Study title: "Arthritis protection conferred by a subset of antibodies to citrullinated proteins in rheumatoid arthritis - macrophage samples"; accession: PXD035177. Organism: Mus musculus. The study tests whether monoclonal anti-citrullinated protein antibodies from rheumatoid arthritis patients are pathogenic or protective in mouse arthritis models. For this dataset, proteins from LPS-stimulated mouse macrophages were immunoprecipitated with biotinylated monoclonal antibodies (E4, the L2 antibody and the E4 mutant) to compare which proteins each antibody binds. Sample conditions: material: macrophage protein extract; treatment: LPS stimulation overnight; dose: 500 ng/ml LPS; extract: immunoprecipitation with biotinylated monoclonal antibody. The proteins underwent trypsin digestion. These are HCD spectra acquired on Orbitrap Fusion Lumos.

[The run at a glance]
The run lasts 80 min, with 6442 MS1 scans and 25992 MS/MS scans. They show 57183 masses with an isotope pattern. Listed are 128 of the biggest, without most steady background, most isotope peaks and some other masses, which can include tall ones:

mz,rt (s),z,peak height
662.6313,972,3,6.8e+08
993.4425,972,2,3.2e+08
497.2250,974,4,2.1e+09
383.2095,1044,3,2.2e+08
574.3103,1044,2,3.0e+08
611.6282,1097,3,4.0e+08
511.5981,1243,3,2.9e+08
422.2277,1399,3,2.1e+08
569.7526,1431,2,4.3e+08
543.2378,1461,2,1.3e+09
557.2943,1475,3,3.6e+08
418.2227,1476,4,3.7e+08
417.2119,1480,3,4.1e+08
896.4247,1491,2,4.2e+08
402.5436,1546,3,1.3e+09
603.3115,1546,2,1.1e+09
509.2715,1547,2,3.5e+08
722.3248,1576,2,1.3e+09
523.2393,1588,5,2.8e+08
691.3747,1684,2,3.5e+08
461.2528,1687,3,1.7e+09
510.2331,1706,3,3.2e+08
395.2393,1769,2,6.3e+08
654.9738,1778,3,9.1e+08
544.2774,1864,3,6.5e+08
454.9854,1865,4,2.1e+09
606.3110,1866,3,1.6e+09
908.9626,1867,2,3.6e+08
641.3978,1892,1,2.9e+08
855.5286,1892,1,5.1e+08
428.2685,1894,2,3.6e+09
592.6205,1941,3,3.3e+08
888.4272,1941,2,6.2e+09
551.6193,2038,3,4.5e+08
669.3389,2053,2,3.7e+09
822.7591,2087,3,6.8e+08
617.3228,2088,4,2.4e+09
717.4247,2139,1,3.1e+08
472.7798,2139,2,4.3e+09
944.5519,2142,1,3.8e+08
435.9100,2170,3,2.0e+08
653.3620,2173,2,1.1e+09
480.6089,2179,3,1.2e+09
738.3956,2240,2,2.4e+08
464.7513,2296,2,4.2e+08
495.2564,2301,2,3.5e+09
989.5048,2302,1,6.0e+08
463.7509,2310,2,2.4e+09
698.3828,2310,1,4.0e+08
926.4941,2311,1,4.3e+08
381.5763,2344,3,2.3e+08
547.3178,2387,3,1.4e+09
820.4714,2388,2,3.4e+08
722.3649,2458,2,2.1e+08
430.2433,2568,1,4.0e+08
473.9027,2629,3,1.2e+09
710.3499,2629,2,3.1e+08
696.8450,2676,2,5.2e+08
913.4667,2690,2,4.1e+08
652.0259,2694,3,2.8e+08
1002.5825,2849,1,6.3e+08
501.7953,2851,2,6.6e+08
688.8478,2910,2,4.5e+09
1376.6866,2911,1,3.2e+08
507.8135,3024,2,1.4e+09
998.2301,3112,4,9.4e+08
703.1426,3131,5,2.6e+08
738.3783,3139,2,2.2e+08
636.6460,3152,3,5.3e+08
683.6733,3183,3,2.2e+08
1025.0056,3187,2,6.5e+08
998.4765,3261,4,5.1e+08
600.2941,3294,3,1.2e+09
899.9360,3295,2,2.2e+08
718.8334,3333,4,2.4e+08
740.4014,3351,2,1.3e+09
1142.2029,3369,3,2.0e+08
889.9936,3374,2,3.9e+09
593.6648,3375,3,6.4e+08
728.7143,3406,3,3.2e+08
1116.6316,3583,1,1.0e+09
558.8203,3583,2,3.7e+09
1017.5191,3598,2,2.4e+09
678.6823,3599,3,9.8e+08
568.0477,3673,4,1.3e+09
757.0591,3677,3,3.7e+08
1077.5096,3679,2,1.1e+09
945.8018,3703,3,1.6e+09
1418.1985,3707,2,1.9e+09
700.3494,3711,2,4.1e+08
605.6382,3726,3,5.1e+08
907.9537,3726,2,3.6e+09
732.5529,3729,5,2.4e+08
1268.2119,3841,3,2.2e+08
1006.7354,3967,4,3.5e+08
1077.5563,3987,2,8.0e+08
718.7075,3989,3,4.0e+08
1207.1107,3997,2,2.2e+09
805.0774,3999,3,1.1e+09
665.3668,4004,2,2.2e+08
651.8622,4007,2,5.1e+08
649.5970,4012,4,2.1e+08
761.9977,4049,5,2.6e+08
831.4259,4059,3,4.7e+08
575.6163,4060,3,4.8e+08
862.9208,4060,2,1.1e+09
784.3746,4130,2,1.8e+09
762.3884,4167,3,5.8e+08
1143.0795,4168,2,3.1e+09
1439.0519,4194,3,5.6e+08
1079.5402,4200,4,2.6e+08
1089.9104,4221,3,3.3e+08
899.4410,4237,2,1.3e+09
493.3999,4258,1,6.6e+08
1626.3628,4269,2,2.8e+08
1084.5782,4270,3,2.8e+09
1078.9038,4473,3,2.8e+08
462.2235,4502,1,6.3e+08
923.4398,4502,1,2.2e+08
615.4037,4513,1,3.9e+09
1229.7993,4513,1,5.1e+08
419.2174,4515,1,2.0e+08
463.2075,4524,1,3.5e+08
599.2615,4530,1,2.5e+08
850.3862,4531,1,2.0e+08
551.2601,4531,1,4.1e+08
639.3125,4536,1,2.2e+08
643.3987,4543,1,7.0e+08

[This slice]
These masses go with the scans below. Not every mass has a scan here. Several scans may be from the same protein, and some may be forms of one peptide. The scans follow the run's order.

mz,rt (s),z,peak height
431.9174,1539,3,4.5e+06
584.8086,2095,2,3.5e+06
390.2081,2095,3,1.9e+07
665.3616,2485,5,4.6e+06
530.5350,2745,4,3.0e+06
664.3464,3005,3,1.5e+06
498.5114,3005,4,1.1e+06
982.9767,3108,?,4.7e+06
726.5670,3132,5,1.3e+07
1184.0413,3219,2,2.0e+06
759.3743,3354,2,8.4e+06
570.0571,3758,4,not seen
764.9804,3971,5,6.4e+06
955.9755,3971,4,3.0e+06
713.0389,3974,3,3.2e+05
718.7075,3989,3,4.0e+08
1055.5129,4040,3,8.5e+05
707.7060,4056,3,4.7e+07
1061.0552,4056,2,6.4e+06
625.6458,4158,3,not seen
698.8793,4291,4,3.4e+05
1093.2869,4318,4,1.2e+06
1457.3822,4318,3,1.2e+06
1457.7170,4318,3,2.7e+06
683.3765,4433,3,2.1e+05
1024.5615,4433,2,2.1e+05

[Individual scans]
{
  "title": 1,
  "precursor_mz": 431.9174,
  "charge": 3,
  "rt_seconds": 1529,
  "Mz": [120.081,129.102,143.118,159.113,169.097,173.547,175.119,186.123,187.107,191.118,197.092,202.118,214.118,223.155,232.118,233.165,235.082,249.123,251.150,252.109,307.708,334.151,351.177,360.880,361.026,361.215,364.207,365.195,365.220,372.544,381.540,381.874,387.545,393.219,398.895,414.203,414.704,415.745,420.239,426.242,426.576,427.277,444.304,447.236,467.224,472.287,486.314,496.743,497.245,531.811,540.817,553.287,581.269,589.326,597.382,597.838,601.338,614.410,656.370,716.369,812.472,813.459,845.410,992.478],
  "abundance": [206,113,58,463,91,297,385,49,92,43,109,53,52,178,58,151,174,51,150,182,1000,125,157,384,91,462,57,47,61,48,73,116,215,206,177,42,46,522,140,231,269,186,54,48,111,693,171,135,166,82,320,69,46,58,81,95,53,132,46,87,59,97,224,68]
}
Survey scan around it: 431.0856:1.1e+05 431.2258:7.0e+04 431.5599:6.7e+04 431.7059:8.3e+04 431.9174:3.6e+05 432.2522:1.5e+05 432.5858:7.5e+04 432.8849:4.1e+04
Matched peaks: 175.119 = y1, 186.123 = a2, 197.092 = b2-NH3, 214.118 = b2, 223.155 = int HL-CO, 251.150 = int HL, 252.109 = int NH, 307.708 = y5(2+), 334.151 = b3-NH3, 351.177 = b3, 360.880 = y9(3+), 361.215 = y9(3+) isotope, 365.195 = int NHL, 365.220 = y6(2+), 398.895 = y10(3+), 415.745 = y7(2+), 426.242 = prec-NH3(3+), 426.576 = prec-NH3(3+) isotope, 427.277 = y3-NH3, 444.304 = y3, 447.236 = b4-NH3, 467.224 = int HLTD, 472.287 = y8(2+), 531.811 = y9-H2O(2+), 540.817 = y9(2+), 589.326 = y10-NH3(2+), 597.382 = y5-NH3, 597.838 = y10(2+), 614.410 = y5, 812.472 = y7-H2O, 813.459 = y7-NH3
Putative peptide: VNHLTDGIIRR
Confidence: 99%
Source protein: Cis-aconitate decarboxylase (Acod1, P54987)

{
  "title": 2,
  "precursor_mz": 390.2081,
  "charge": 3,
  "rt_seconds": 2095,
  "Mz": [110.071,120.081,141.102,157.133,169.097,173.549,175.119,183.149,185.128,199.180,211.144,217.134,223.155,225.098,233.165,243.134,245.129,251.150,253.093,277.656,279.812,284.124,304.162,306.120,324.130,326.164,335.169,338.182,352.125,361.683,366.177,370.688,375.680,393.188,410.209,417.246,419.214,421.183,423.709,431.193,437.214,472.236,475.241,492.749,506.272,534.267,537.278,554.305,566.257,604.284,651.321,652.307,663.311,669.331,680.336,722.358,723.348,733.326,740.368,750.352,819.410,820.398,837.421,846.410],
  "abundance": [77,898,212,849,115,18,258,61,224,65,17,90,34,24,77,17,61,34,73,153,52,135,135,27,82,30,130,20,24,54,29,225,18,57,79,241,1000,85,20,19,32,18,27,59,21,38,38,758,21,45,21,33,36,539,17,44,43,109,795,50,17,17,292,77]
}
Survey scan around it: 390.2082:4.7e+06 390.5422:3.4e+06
Matched peaks: 110.071 = immonium H, 120.081 = immonium F, 141.102 = int PA-CO, 157.133 = a2, 169.097 = int PA, 175.119 = y1, 185.128 = b2, 217.134 = int FP-CO, 223.155 = int HI-CO, 225.098 = int DH-CO, 243.134 = int IE, 245.129 = int FP, 251.150 = int HI, 253.093 = int DH, 277.656 = y4(2+), 279.812 = y7(3+), 284.124 = int PAD, 304.162 = y2, 324.130 = int ADH, 326.164 = y5-H2O(2+), 335.169 = y5(2+), 361.683 = y6-H2O(2+), 366.177 = int DHI, 370.688 = y6(2+), 410.209 = y7-H2O(2+), 417.246 = y3, 419.214 = y7(2+), 421.183 = int PADH, 431.193 = int FPAD, 437.214 = int ADHI, 492.749 = y8(2+), 534.267 = int PADHI, 537.278 = y4-NH3, 554.305 = y4, 651.321 = y5-H2O, 652.307 = y5-NH3, 663.311 = int PADHIE, 669.331 = y5, 722.358 = y6-H2O, 723.348 = y6-NH3, 740.368 = y6, 819.410 = y7-H2O, 820.398 = y7-NH3, 837.421 = y7
Putative peptide: ALFPADHIER
Confidence: 99%
Source protein: Cis-aconitate decarboxylase (Acod1, P54987)

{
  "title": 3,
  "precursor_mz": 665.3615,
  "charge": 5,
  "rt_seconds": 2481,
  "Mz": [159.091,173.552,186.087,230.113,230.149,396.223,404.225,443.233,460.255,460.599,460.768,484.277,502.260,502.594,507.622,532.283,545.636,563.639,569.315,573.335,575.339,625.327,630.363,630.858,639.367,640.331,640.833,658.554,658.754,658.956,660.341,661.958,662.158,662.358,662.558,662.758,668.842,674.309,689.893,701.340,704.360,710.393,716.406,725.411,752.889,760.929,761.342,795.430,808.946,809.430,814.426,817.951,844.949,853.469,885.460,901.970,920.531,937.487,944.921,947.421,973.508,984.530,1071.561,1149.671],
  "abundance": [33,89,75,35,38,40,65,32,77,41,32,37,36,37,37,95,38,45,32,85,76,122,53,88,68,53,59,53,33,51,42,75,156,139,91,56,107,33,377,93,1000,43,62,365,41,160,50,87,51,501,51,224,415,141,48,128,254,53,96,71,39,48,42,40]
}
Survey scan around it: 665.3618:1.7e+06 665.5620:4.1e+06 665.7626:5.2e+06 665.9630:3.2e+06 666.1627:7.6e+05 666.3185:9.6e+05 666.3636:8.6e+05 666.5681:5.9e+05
Matched peaks: 186.087 = int AN, 230.113 = int TQ, 230.149 = int TK, 396.223 = int PIAN, 443.233 = b8(2+), 460.255 = y5, 460.768 = y9(2+), 502.260 = b15(3+), 502.594 = b15(3+) isotope, 507.622 = y15(3+), 545.636 = y16(3+), 563.639 = b17(3+), 569.315 = y17(3+), 573.335 = y6, 575.339 = y11(2+), 625.327 = b19(3+), 630.363 = y12-H2O(2+), 630.858 = y12-NH3(2+), 639.367 = y12(2+), 640.331 = b12(2+), 640.833 = b12(2+) isotope, 661.958 = prec-NH3(5+), 662.158 = prec-NH3(5+) isotope, 662.358 = prec-NH3(5+) 2nd isotope, 662.558 = prec-NH3(5+) 3rd isotope, 668.842 = b13(2+), 689.893 = y13(2+), 701.340 = b6, 704.360 = b14(2+), 710.393 = y7, 716.406 = y14-H2O(2+), 725.411 = y14(2+), 752.889 = b15(2+), 760.929 = y15(2+), 808.946 = y16-H2O(2+), 809.430 = b16(2+), 814.426 = b7, 817.951 = y16(2+), 844.949 = b17(2+), 853.469 = y17(2+), 885.460 = b8, 901.970 = b18(2+), 920.531 = y9, 937.487 = b19(2+), 984.530 = b9, 1071.561 = b10, 1149.671 = y11
Putative peptide: C[+57.0215]REALAIAVSHAGAPIANAATQTKPLHIGNAAK
Confidence: 99%
Source protein: Cis-aconitate decarboxylase (Acod1, P54987)

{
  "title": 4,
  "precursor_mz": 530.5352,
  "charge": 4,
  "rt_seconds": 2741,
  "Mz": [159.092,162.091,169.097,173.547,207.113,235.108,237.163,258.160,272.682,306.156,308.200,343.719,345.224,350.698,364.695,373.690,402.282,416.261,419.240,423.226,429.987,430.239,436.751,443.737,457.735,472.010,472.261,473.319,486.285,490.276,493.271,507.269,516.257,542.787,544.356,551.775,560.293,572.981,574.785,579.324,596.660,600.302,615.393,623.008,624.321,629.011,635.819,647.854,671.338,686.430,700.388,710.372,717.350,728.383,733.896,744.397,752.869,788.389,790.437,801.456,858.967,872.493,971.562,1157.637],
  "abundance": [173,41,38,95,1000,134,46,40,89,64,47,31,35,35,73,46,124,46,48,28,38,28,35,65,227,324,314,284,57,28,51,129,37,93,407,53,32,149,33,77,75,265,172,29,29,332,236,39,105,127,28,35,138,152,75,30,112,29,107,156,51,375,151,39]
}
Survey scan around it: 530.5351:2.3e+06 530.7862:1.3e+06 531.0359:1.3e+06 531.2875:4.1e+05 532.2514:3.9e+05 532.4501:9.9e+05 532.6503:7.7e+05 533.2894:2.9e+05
Matched peaks: 159.092 = immonium W, 169.097 = int PA, 207.113 = a2, 235.108 = b2, 237.163 = y4(2+), 272.682 = y5(2+), 306.156 = int PAH, 308.200 = y6(2+), 343.719 = y7(2+), 402.282 = y3, 419.240 = int PAHL, 436.751 = y9(2+), 472.010 = y18(4+), 472.261 = y18(4+) isotope, 473.319 = y4, 486.285 = y10(2+), 490.276 = int PAHLA, 544.356 = y5, 572.981 = y16(3+), 574.785 = b10(2+), 579.324 = y11(2+), 596.660 = y17(3+), 615.393 = y6, 624.321 = b11(2+), 629.011 = y18(3+), 647.854 = y12(2+), 686.430 = y7, 717.350 = b13(2+), 733.896 = y14(2+), 752.869 = b14(2+), 788.389 = b15(2+), 790.437 = y15(2+), 801.456 = y8, 858.967 = y16(2+), 872.493 = y9, 971.562 = y10, 1157.637 = y11
Putative peptide: SFPAHLATHWVADAAAAVRK
Confidence: 99%
Source protein: Cis-aconitate decarboxylase (Acod1, P54987)

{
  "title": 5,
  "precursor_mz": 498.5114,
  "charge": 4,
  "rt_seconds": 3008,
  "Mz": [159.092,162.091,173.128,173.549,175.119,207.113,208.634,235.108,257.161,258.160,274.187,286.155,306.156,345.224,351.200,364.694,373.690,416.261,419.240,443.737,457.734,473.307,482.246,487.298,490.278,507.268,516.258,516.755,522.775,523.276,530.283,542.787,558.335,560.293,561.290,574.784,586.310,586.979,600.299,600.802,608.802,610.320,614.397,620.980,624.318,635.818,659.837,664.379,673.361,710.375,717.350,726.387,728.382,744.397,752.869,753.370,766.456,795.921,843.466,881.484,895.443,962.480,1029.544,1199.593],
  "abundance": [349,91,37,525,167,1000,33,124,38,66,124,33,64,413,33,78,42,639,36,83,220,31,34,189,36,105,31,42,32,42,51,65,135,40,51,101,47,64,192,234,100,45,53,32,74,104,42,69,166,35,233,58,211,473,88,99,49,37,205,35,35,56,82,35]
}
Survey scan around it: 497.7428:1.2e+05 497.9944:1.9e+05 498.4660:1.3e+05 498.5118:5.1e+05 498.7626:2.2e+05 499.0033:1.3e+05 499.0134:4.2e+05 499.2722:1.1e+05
Compared with scan 4, this peptide measures about 128.10 Da lighter. Shared peaks include scan 4's b2, b10(2+), b11(2+), b13(2+) and b14(2+). Moved by the same mass, divided by the ion's charge: scan 4's y3 to 274.187 (y2 here), y4 to 345.224 (y3 here), y5 to 416.261 (y4 here), y5(2+) to 208.634 (y4(2+) here), y6 to 487.298 (y5 here).
Matched peaks: 159.092 = immonium W, 175.119 = y1, 207.113 = a2, 208.634 = y4(2+), 235.108 = b2, 257.161 = y2-NH3, 258.160 = int WV-CO, 274.187 = y2, 286.155 = int WV, 306.156 = int PAH, 345.224 = y3, 416.261 = y4, 419.240 = int PAHL, 487.298 = y5, 490.278 = int PAHLA, 530.283 = y15(3+), 558.335 = y6, 574.784 = b10(2+), 586.310 = y17(3+), 624.318 = b11(2+), 659.837 = b12(2+), 673.361 = y7, 717.350 = b13(2+), 726.387 = y14(2+), 744.397 = y8, 752.869 = b14(2+), 753.370 = b14(2+) isotope, 843.466 = y9, 962.480 = b9, 1029.544 = y10
Putative peptide: SFPAHLATHWVADAAAAVR
Confidence: 99%
Source protein: Cis-aconitate decarboxylase (Acod1, P54987)

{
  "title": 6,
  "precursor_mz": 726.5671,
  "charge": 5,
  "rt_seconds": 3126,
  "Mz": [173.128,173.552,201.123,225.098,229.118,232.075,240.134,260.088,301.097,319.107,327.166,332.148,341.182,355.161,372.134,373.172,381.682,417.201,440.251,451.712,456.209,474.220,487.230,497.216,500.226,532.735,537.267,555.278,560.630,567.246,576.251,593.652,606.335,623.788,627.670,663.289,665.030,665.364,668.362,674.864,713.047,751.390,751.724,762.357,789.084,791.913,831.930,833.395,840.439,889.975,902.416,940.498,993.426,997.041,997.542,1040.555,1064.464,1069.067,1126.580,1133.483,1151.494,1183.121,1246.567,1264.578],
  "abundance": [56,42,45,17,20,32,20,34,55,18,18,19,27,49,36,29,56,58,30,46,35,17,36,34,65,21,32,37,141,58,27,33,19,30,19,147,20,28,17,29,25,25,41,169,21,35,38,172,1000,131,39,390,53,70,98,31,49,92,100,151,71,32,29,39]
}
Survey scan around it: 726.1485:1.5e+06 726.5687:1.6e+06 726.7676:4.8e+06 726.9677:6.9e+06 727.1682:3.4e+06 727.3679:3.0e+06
Matched peaks: 173.128 = int SL-CO, 201.123 = int SL, 225.098 = b2, 229.118 = int LD, 232.075 = int AC[+57.0215], 260.088 = int DGS, 301.097 = int C[+57.0215]AS-H2O, 319.107 = int C[+57.0215]AS, 332.148 = b5(2+), 373.172 = b6-NH3(2+), 381.682 = b6(2+), 417.201 = b7(2+), 497.216 = b8(2+), 500.226 = b4, 532.735 = b9(2+), 560.630 = y14(3+), 567.246 = b10-H2O(2+), 576.251 = b10(2+), 593.652 = y15(3+), 606.335 = y10(2+), 623.788 = b11-H2O(2+), 663.289 = b5, 665.030 = y17(3+), 665.364 = y17(3+) isotope, 674.864 = y11(2+), 713.047 = y19(3+), 751.390 = y20(3+), 751.724 = y20(3+) isotope, 762.357 = b6, 789.084 = y21(3+), 791.913 = y13(2+), 831.930 = y14-NH3(2+), 833.395 = b7, 840.439 = y14(2+), 889.975 = y15(2+), 940.498 = y16(2+), 993.426 = b8, 997.041 = y17(2+), 997.542 = y17(2+) isotope, 1040.555 = y18(2+), 1064.464 = b9, 1069.067 = y19(2+), 1126.580 = y20(2+), 1133.483 = b10-H2O, 1151.494 = b10, 1183.121 = y21(2+), 1246.567 = b11-H2O, 1264.578 = b11
Putative peptide: HSFQYVAC[+57.0215]ASLLDGSITVPSFHSQQVNRPQVR
Confidence: 99%
Source protein: Cis-aconitate decarboxylase (Acod1, P54987)

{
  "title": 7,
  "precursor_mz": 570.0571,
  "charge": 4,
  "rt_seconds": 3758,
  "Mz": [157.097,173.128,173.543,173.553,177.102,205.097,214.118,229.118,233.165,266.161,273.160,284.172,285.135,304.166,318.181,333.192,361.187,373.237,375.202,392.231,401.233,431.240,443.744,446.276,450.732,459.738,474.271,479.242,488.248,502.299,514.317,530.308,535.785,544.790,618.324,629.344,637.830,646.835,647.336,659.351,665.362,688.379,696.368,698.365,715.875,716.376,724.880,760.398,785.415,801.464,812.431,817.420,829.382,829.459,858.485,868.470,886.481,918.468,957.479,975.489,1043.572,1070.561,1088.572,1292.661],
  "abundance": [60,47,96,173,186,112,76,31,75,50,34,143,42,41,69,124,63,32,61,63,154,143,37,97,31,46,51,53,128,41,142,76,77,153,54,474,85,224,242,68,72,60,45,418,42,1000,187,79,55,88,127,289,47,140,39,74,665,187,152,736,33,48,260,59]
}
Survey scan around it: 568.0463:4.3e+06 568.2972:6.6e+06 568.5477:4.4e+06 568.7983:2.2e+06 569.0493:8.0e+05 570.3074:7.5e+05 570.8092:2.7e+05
Matched peaks: 157.097 = int GV, 177.102 = int GF-CO, 205.097 = int GF, 214.118 = int GVG, 229.118 = int LD, 266.161 = y2-H2O, 284.172 = y2, 285.135 = int FH, 304.166 = int VGF, 318.181 = int GFL, 361.187 = int GVGF, 373.237 = a3, 375.202 = int GFLG, 401.233 = b3, 431.240 = y3, 443.744 = b8(2+), 450.732 = y8-H2O(2+), 459.738 = y8(2+), 479.242 = y9-H2O(2+), 488.248 = y9(2+), 514.317 = b4, 530.308 = y4, 535.785 = y10-H2O(2+), 544.790 = y10(2+), 618.324 = y11(2+), 629.344 = b5, 637.830 = y12-H2O(2+), 646.835 = y12(2+), 647.336 = y12(2+) isotope, 659.351 = y5, 688.379 = a6, 696.368 = y13(2+), 698.365 = b6-H2O, 715.875 = y14-H2O(2+), 716.376 = b6, 724.880 = y14(2+), 760.398 = y6, 801.464 = a7, 812.431 = b7-NH3, 817.420 = y7, 829.459 = b7, 858.485 = a8, 868.470 = b8-H2O, 886.481 = b8, 918.468 = y8, 957.479 = y9-H2O, 975.489 = y9, 1070.561 = y10-H2O, 1088.572 = y10, 1292.661 = y12
Putative peptide: RMILDSLGVGFLGTGTEVFHK
Confidence: 99%
Source protein: Cis-aconitate decarboxylase (Acod1, P54987)

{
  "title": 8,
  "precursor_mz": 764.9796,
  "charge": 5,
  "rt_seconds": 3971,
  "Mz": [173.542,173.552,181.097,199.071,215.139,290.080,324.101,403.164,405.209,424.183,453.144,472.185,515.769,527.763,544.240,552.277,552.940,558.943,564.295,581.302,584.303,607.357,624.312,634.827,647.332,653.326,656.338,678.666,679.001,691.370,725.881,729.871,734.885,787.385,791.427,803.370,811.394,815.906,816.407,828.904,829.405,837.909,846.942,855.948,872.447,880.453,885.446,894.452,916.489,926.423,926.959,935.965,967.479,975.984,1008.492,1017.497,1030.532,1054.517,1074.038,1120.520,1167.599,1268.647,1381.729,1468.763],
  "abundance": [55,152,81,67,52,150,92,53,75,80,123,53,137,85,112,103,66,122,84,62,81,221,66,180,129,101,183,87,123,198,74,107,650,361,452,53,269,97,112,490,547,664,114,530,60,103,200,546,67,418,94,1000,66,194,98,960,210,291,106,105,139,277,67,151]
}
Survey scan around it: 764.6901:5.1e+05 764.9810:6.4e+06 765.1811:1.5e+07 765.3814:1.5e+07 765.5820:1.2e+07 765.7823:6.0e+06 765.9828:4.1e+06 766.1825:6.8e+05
Matched peaks: 215.139 = int TL, 290.080 = int C[+57.0215]E, 324.101 = int YC[+57.0215], 403.164 = int C[+57.0215]EI, 405.209 = y3, 424.183 = int PPDN, 453.144 = int YC[+57.0215]E, 515.769 = b9(2+), 527.763 = y9(2+), 544.240 = int PPSFD, 552.277 = y4, 558.943 = b15(3+), 564.295 = b10(2+), 584.303 = y10(2+), 607.357 = b5, 624.312 = y16(3+), 634.827 = y11(2+), 647.332 = b12-H2O(2+), 653.326 = y5, 656.338 = b12(2+), 678.666 = y17(3+), 679.001 = y17(3+) isotope, 691.370 = y12(2+), 725.881 = y13-H2O(2+), 729.871 = b13(2+), 734.885 = y13(2+), 787.385 = b14(2+), 791.427 = y14(2+), 811.394 = y7, 828.904 = b15-H2O(2+), 829.405 = b15-H2O(2+) isotope, 837.909 = b15(2+), 846.942 = y15-H2O(2+), 855.948 = y15(2+), 894.452 = b16(2+), 916.489 = b8, 926.423 = y8, 926.959 = y16-H2O(2+), 935.965 = y16(2+), 967.479 = b17-NH3(2+), 975.984 = b17(2+), 1008.492 = y17-H2O(2+), 1017.497 = y17(2+), 1030.532 = b9, 1054.517 = y9, 1074.038 = y18(2+), 1120.520 = b19(2+), 1167.599 = y10, 1268.647 = y11, 1381.729 = y12, 1468.763 = y13
Putative peptide: VKLEHPPDNPPSFDTLYC[+57.0215]EISITLKDGTTFTER
Confidence: 99%
Source protein: Cis-aconitate decarboxylase (Acod1, P54987)

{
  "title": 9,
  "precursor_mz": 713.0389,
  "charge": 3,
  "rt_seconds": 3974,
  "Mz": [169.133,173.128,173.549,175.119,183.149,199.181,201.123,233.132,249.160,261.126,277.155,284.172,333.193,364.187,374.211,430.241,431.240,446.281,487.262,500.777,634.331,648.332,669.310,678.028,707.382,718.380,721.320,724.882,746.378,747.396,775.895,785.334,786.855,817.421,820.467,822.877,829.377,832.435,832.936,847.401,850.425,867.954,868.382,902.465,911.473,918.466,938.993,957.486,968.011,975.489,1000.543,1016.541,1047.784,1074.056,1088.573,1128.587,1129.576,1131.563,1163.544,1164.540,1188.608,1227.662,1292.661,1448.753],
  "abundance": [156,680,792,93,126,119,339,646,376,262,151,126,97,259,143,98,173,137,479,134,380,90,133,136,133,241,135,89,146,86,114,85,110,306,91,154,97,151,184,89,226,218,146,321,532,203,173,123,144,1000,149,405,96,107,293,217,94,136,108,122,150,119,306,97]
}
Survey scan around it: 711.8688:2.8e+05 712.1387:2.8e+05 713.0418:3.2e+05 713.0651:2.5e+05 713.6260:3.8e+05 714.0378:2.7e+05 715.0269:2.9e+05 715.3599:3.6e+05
Against scan 7, the neutral mass is about 140.10 Da lighter. Recurring here: scan 7's y2, y3, y7, y8, y9, y10, y12 and y14(2+). Moved by the same mass: that scan's b3 to 261.126 (b2 here), b4 to 374.211 (b3 here), b8 to 746.378 (b7 here).
Matched peaks: 233.132 = a2, 261.126 = b2, 284.172 = y2, 374.211 = b3, 431.240 = y3, 718.380 = a7, 724.882 = y14(2+), 746.378 = b7, 817.421 = y7, 902.465 = b9, 918.466 = y8, 938.993 = y18(2+), 957.486 = y9-H2O, 975.489 = y9, 1088.573 = y10, 1292.661 = y12, 1448.753 = y14
Putative peptide: M[+15.9949]ILDSLGVGFLGTGTEVFHK
Confidence: 99%
Source protein: Cis-aconitate decarboxylase (Acod1, P54987)

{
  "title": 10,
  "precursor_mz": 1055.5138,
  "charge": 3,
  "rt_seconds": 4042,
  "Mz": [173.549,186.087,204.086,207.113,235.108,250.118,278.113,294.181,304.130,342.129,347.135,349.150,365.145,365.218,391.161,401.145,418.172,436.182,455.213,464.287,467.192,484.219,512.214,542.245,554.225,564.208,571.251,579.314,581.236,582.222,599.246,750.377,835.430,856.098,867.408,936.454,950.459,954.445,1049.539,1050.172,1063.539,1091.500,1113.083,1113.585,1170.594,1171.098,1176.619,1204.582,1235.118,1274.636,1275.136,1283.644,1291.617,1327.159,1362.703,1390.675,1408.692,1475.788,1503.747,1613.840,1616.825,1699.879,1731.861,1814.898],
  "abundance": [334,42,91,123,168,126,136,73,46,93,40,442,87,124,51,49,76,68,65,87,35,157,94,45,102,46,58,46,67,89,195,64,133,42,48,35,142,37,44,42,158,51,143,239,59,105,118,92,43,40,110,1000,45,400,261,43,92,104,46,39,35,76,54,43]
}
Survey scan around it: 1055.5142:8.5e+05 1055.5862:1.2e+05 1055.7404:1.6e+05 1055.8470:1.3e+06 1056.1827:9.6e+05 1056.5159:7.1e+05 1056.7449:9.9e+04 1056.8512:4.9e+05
Matched peaks: 186.087 = int AN, 207.113 = a2, 235.108 = b2, 250.118 = int NY-CO, 278.113 = int NY, 294.181 = y2, 342.129 = int PED, 347.135 = int NYS-H2O, 349.150 = b3, 365.145 = int NYS, 365.218 = y3, 436.182 = int ANYS, 455.213 = int PEDL, 464.287 = y4, 484.219 = a4, 512.214 = b4, 571.251 = a5, 579.314 = y5, 581.236 = b5-H2O, 582.222 = b5-NH3, 599.246 = b5, 835.430 = y7, 950.459 = y8, 1063.539 = y9, 1113.083 = y19(2+), 1113.585 = y19(2+) isotope, 1170.594 = y20(2+), 1171.098 = y20(2+) isotope, 1176.619 = y10, 1235.118 = y21(2+), 1274.636 = y22-H2O(2+), 1275.136 = y22-NH3(2+), 1283.644 = y22(2+), 1327.159 = y23(2+), 1362.703 = y11, 1408.692 = y24(2+), 1475.788 = y12, 1699.879 = y14, 1814.898 = y15
Putative peptide: YANYSPEDLPSLDSHIWLLDQQDVAFK
Confidence: 99%
Source protein: Cis-aconitate decarboxylase (Acod1, P54987)

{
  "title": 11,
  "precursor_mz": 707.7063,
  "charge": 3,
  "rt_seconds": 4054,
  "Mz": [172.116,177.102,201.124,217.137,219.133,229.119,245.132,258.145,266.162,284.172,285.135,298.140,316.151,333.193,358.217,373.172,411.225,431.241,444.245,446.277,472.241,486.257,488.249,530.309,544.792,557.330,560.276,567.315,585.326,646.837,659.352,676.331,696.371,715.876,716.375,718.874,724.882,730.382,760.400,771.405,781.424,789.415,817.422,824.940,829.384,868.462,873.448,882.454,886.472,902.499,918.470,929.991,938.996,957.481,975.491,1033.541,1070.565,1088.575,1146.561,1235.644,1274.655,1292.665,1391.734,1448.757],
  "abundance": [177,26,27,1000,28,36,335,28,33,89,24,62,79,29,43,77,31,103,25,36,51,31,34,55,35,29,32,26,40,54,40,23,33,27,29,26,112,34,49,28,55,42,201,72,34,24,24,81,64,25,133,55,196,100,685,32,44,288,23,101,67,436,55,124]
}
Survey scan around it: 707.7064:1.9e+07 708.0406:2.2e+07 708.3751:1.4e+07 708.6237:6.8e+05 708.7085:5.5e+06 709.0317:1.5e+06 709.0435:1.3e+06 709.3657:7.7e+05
Relative to scan 9, this peptide measures about 16.00 Da lighter. Recurring here: scan 9's y7, y8, y9, y10, y12, y14, y14(2+) and y18(2+). Shifted by that mass: scan 9's b2 to 245.132, b3 to 358.217, b7 to 730.382, b9 to 886.472.
Matched peaks: 201.124 = int SL, 217.137 = a2, 229.119 = int LD, 245.132 = b2, 258.145 = int SLG, 266.162 = y2-H2O, 284.172 = y2, 285.135 = int FH, 298.140 = int LDS-H2O, 316.151 = int LDS, 358.217 = b3, 373.172 = int DSLG, 431.241 = y3, 488.249 = y9(2+), 530.309 = y4, 544.792 = y10(2+), 560.276 = b5, 646.837 = y12(2+), 659.352 = y5, 696.371 = y13(2+), 715.876 = y14-H2O(2+), 716.375 = y14-NH3(2+), 724.882 = y14(2+), 730.382 = b7, 760.400 = y6, 781.424 = y15(2+), 817.422 = y7, 824.940 = y16(2+), 868.462 = b9-H2O, 873.448 = y17-H2O(2+), 882.454 = y17(2+), 886.472 = b9, 918.470 = y8, 929.991 = y18-H2O(2+), 938.996 = y18(2+), 957.481 = y9-H2O, 975.491 = y9, 1033.541 = b10, 1070.565 = y10-H2O, 1088.575 = y10, 1235.644 = y11, 1274.655 = y12-H2O, 1292.665 = y12, 1391.734 = y13, 1448.757 = y14
Putative peptide: MILDSLGVGFLGTGTEVFHK
Confidence: 99%
Source protein: Cis-aconitate decarboxylase (Acod1, P54987)

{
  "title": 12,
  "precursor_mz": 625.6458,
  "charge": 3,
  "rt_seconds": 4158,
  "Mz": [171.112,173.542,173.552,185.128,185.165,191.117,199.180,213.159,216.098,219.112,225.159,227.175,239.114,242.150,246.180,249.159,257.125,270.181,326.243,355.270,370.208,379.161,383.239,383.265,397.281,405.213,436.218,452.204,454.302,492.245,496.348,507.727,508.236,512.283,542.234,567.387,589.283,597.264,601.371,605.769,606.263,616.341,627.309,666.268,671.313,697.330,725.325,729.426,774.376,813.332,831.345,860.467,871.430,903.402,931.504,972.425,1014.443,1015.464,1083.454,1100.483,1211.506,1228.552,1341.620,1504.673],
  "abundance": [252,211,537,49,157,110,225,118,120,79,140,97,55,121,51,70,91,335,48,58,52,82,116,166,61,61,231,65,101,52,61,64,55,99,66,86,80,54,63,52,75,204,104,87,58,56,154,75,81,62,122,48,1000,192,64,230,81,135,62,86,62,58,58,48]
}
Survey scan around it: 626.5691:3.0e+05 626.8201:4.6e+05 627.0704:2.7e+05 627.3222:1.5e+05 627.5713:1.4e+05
Matched peaks: 508.236 = b9(2+), 616.341 = y6, 666.268 = b6-H2O, 729.426 = y7, 813.332 = b7-H2O, 831.345 = b7, 860.467 = y8, 931.504 = y9, 1015.464 = b9
Putative peptide: [+57.0215]-HGMEATFLAMLGLQGNK
Confidence: 20%
Close rivals: H[+57.0215]GMEATFLAMLGLQGNK (confidence 10%)
The peaks do not settle the modification site.
Source protein: Cis-aconitate decarboxylase (Acod1, P54987), if the peptide is right

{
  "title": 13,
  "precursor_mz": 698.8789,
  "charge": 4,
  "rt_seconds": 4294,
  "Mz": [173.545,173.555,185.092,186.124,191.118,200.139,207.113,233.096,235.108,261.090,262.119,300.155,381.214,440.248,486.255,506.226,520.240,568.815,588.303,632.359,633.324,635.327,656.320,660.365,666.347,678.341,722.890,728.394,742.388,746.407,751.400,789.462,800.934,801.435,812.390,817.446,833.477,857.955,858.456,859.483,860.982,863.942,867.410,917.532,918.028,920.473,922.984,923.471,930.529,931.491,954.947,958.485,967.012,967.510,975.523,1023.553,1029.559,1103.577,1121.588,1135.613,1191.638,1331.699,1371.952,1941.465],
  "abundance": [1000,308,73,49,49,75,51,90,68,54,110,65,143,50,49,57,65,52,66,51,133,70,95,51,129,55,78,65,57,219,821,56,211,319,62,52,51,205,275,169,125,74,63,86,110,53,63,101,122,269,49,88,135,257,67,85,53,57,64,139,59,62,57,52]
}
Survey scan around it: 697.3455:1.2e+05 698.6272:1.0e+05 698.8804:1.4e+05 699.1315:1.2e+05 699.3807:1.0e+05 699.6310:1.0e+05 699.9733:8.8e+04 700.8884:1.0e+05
Matched peaks: 207.113 = a2, 235.108 = b2, 262.119 = int FN, 300.155 = int GIE, 381.214 = y3, 520.240 = b5, 633.324 = b6, 666.347 = y11(2+), 722.890 = y12(2+), 728.394 = b7-H2O, 746.407 = b7, 751.400 = y13(2+), 800.934 = y14(2+), 801.435 = y14(2+) isotope, 857.955 = y15(2+), 858.456 = y15(2+) isotope, 922.984 = y16-NH3(2+), 930.529 = b9, 931.491 = y16(2+), 958.485 = y8-NH3, 967.012 = y17(2+), 967.510 = y17(2+) isotope, 975.523 = y8, 1023.553 = y18(2+), 1103.577 = y9, 1191.638 = b11, 1331.699 = y11
Putative peptide: FSGLDLLLAFNVGIEVQGRLMHFSK with an M+1 precursor
Confidence: 99%
Source protein: Cis-aconitate decarboxylase (Acod1, P54987)

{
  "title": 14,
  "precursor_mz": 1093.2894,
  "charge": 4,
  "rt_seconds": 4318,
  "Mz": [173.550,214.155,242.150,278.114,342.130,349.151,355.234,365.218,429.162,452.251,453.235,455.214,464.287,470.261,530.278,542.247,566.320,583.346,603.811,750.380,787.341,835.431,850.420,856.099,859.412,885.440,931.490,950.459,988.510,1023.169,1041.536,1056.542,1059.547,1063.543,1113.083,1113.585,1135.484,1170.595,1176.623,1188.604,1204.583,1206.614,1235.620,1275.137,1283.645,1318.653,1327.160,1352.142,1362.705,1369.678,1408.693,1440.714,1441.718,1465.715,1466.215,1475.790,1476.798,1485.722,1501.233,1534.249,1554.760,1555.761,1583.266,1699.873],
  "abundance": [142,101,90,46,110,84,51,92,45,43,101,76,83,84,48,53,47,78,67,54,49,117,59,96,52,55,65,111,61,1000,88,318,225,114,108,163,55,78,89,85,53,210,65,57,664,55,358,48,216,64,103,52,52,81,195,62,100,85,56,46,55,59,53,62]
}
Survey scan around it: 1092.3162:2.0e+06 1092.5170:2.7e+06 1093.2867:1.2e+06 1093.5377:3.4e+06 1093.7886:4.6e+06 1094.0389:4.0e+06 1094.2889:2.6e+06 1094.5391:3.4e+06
Against scan 10, the neutral mass is about 1205.61 Da heavier. Recurring here: that scan's y11, y12, y14, y19(2+), y20(2+), y22(2+), y23(2+) and y24(2+). Moved by the same mass: scan 10's b2 to 1440.714 (b14 here), b3 to 1554.760 (b15 here).
Matched peaks: 214.155 = a2, 242.150 = b2, 278.114 = int NY, 342.130 = int PED, 349.151 = int YAN, 355.234 = b3, 365.218 = y3, 429.162 = int SPED, 452.251 = b4-H2O, 453.235 = b4-NH3, 455.214 = int PEDL, 464.287 = y4, 470.261 = b4, 566.320 = b5-NH3, 583.346 = b5, 835.431 = y7, 856.099 = y22(3+), 931.490 = b9, 950.459 = y8, 988.510 = b10, 1041.536 = b11-H2O, 1056.542 = y18(2+), 1059.547 = b11, 1063.543 = y9, 1113.083 = y19(2+), 1113.585 = y19(2+) isotope, 1170.595 = y20(2+), 1176.623 = y10, 1188.604 = b12-H2O, 1206.614 = b12, 1275.137 = y22-NH3(2+), 1283.645 = y22(2+), 1318.653 = y23-NH3(2+), 1327.160 = y23(2+), 1362.705 = y11, 1369.678 = b13, 1408.693 = y24(2+), 1440.714 = b14, 1441.718 = b14 isotope, 1465.715 = y25(2+), 1466.215 = y25(2+) isotope, 1475.790 = y12, 1476.798 = y12 isotope, 1501.233 = y26(2+), 1554.760 = b15, 1555.761 = b15 isotope, 1699.873 = y14
Putative peptide: QILDLGSGFGAFYANYSPEDLPSLDSHIWLLDQQDVAFK
Confidence: 99%
Source protein: Cis-aconitate decarboxylase (Acod1, P54987)

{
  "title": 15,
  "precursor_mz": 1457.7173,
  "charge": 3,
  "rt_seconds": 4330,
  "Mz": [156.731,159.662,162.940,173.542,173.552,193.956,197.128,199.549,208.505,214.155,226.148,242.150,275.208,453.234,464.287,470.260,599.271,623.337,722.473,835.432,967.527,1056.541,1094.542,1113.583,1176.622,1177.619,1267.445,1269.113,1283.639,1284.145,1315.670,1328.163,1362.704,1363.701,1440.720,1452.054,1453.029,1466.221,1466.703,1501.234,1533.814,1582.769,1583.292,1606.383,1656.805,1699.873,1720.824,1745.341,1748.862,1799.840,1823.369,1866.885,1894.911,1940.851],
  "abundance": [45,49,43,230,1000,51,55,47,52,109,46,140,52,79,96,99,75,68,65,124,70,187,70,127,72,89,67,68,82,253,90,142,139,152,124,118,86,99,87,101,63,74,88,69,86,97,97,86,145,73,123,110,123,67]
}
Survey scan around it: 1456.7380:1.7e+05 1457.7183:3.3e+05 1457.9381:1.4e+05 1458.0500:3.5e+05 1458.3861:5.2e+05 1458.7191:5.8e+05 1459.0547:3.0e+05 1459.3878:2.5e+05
Matched peaks: 214.155 = a2, 242.150 = b2, 453.234 = b4-NH3, 464.287 = y4, 470.260 = b4, 623.337 = b6-NH3, 835.432 = y7, 1056.541 = y18(2+), 1176.622 = y10, 1177.619 = y10 isotope, 1283.639 = y22(2+), 1284.145 = y22(2+) isotope, 1362.704 = y11, 1363.701 = y11 isotope, 1440.720 = b14, 1501.234 = y26(2+), 1582.769 = y27(2+), 1699.873 = y14, 1823.369 = b33-H2O(2+)
Putative peptide: QILDLGSGFGAFYANYSPEDLPSLDSHIWLLDQQDVAFK with an M+1 precursor
Confidence: 85%
Source protein: Cis-aconitate decarboxylase (Acod1, P54987)

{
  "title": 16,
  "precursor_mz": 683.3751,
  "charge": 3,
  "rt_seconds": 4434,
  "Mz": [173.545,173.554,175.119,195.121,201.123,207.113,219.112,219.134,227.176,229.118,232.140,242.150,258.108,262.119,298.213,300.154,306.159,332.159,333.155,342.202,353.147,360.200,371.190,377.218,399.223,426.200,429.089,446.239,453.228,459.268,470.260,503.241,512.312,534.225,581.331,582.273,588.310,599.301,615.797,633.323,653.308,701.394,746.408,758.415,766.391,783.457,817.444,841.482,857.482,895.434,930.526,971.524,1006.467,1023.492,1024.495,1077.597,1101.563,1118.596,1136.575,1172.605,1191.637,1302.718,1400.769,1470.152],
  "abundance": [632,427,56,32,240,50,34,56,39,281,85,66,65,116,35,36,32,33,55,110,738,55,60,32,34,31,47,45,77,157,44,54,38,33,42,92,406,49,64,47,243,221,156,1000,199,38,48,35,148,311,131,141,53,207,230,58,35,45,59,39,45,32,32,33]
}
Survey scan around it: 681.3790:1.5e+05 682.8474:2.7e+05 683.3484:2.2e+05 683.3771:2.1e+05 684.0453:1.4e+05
Matched peaks: 175.119 = y1, 207.113 = a2, 232.140 = y2, 298.213 = int LLA, 300.154 = int GIE, 333.155 = int AFN, 360.200 = y3, 399.223 = int GLDL, 446.239 = int LAFN, 459.268 = y4, 588.310 = y5, 633.323 = b6, 701.394 = y6, 746.408 = b7, 758.415 = y7, 841.482 = b8-H2O, 857.482 = y8, 930.526 = b9, 971.524 = y9, 1077.597 = b10, 1101.563 = y10-NH3, 1118.596 = y10, 1172.605 = y11-NH3, 1191.637 = b11, 1302.718 = y12
Putative peptide: FSGLDLLLAFNVGIEVQGR
Confidence: 99%
Source protein: Cis-aconitate decarboxylase (Acod1, P54987)
Likely also present: DLLQELAEFMR (2+), giving 229.118 = b2, 306.159 = y2, 342.202 = b3, 453.228 = y3, 470.260 = b4, 582.273 = y4, 599.301 = b5, 653.308 = y5, 766.391 = y6, 895.434 = y7, 1023.492 = y8, 1136.575 = y9

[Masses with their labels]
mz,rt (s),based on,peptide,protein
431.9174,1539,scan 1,VNHLTDGIIRR,Acod1
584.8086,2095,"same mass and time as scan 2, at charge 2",ALFPADHIER,Acod1
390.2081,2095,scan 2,ALFPADHIER,Acod1
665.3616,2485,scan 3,C[+57.0215]REALAIAVSHAGAPIANAATQTKPLHIGNAAK,Acod1
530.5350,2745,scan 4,SFPAHLATHWVADAAAAVRK,Acod1
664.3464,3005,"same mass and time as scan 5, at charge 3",SFPAHLATHWVADAAAAVR,Acod1
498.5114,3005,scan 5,SFPAHLATHWVADAAAAVR,Acod1
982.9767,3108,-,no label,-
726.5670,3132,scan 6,HSFQYVAC[+57.0215]ASLLDGSITVPSFHSQQVNRPQVR,Acod1
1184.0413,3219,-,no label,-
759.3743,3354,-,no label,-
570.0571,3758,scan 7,RMILDSLGVGFLGTGTEVFHK,Acod1
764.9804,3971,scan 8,VKLEHPPDNPPSFDTLYC[+57.0215]EISITLKDGTTFTER,Acod1
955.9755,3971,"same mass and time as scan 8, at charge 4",VKLEHPPDNPPSFDTLYC[+57.0215]EISITLKDGTTFTER,Acod1
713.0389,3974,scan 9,M[+15.9949]ILDSLGVGFLGTGTEVFHK,Acod1
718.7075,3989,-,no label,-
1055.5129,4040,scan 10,YANYSPEDLPSLDSHIWLLDQQDVAFK,Acod1
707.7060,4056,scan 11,MILDSLGVGFLGTGTEVFHK,Acod1
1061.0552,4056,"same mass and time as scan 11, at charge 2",MILDSLGVGFLGTGTEVFHK,Acod1
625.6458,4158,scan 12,[+57.0215]-HGMEATFLAMLGLQGNK (only a guess),"Acod1, if the peptide is right"
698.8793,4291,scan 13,FSGLDLLLAFNVGIEVQGRLMHFSK with an M+1 precursor,Acod1
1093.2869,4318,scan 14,QILDLGSGFGAFYANYSPEDLPSLDSHIWLLDQQDVAFK,Acod1
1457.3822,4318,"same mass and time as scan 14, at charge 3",QILDLGSGFGAFYANYSPEDLPSLDSHIWLLDQQDVAFK,Acod1
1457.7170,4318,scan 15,QILDLGSGFGAFYANYSPEDLPSLDSHIWLLDQQDVAFK with an M+1 precursor,Acod1
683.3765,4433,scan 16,FSGLDLLLAFNVGIEVQGR,Acod1
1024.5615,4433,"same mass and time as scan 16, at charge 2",FSGLDLLLAFNVGIEVQGR,Acod1

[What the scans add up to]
- Scans 1, 2, 3, 4, 5, 6, 7, 8, 9, 10, 11, 13, 14, 15 and 16: 13 peptides of Cis-aconitate decarboxylase (Acod1, P54987). These scans cover residues 19-29, 32-52, 125-149, 184-216, 234-292, 300-309, 333-364 and 370-402 of its 488 residues. Scan 12 may belong here too.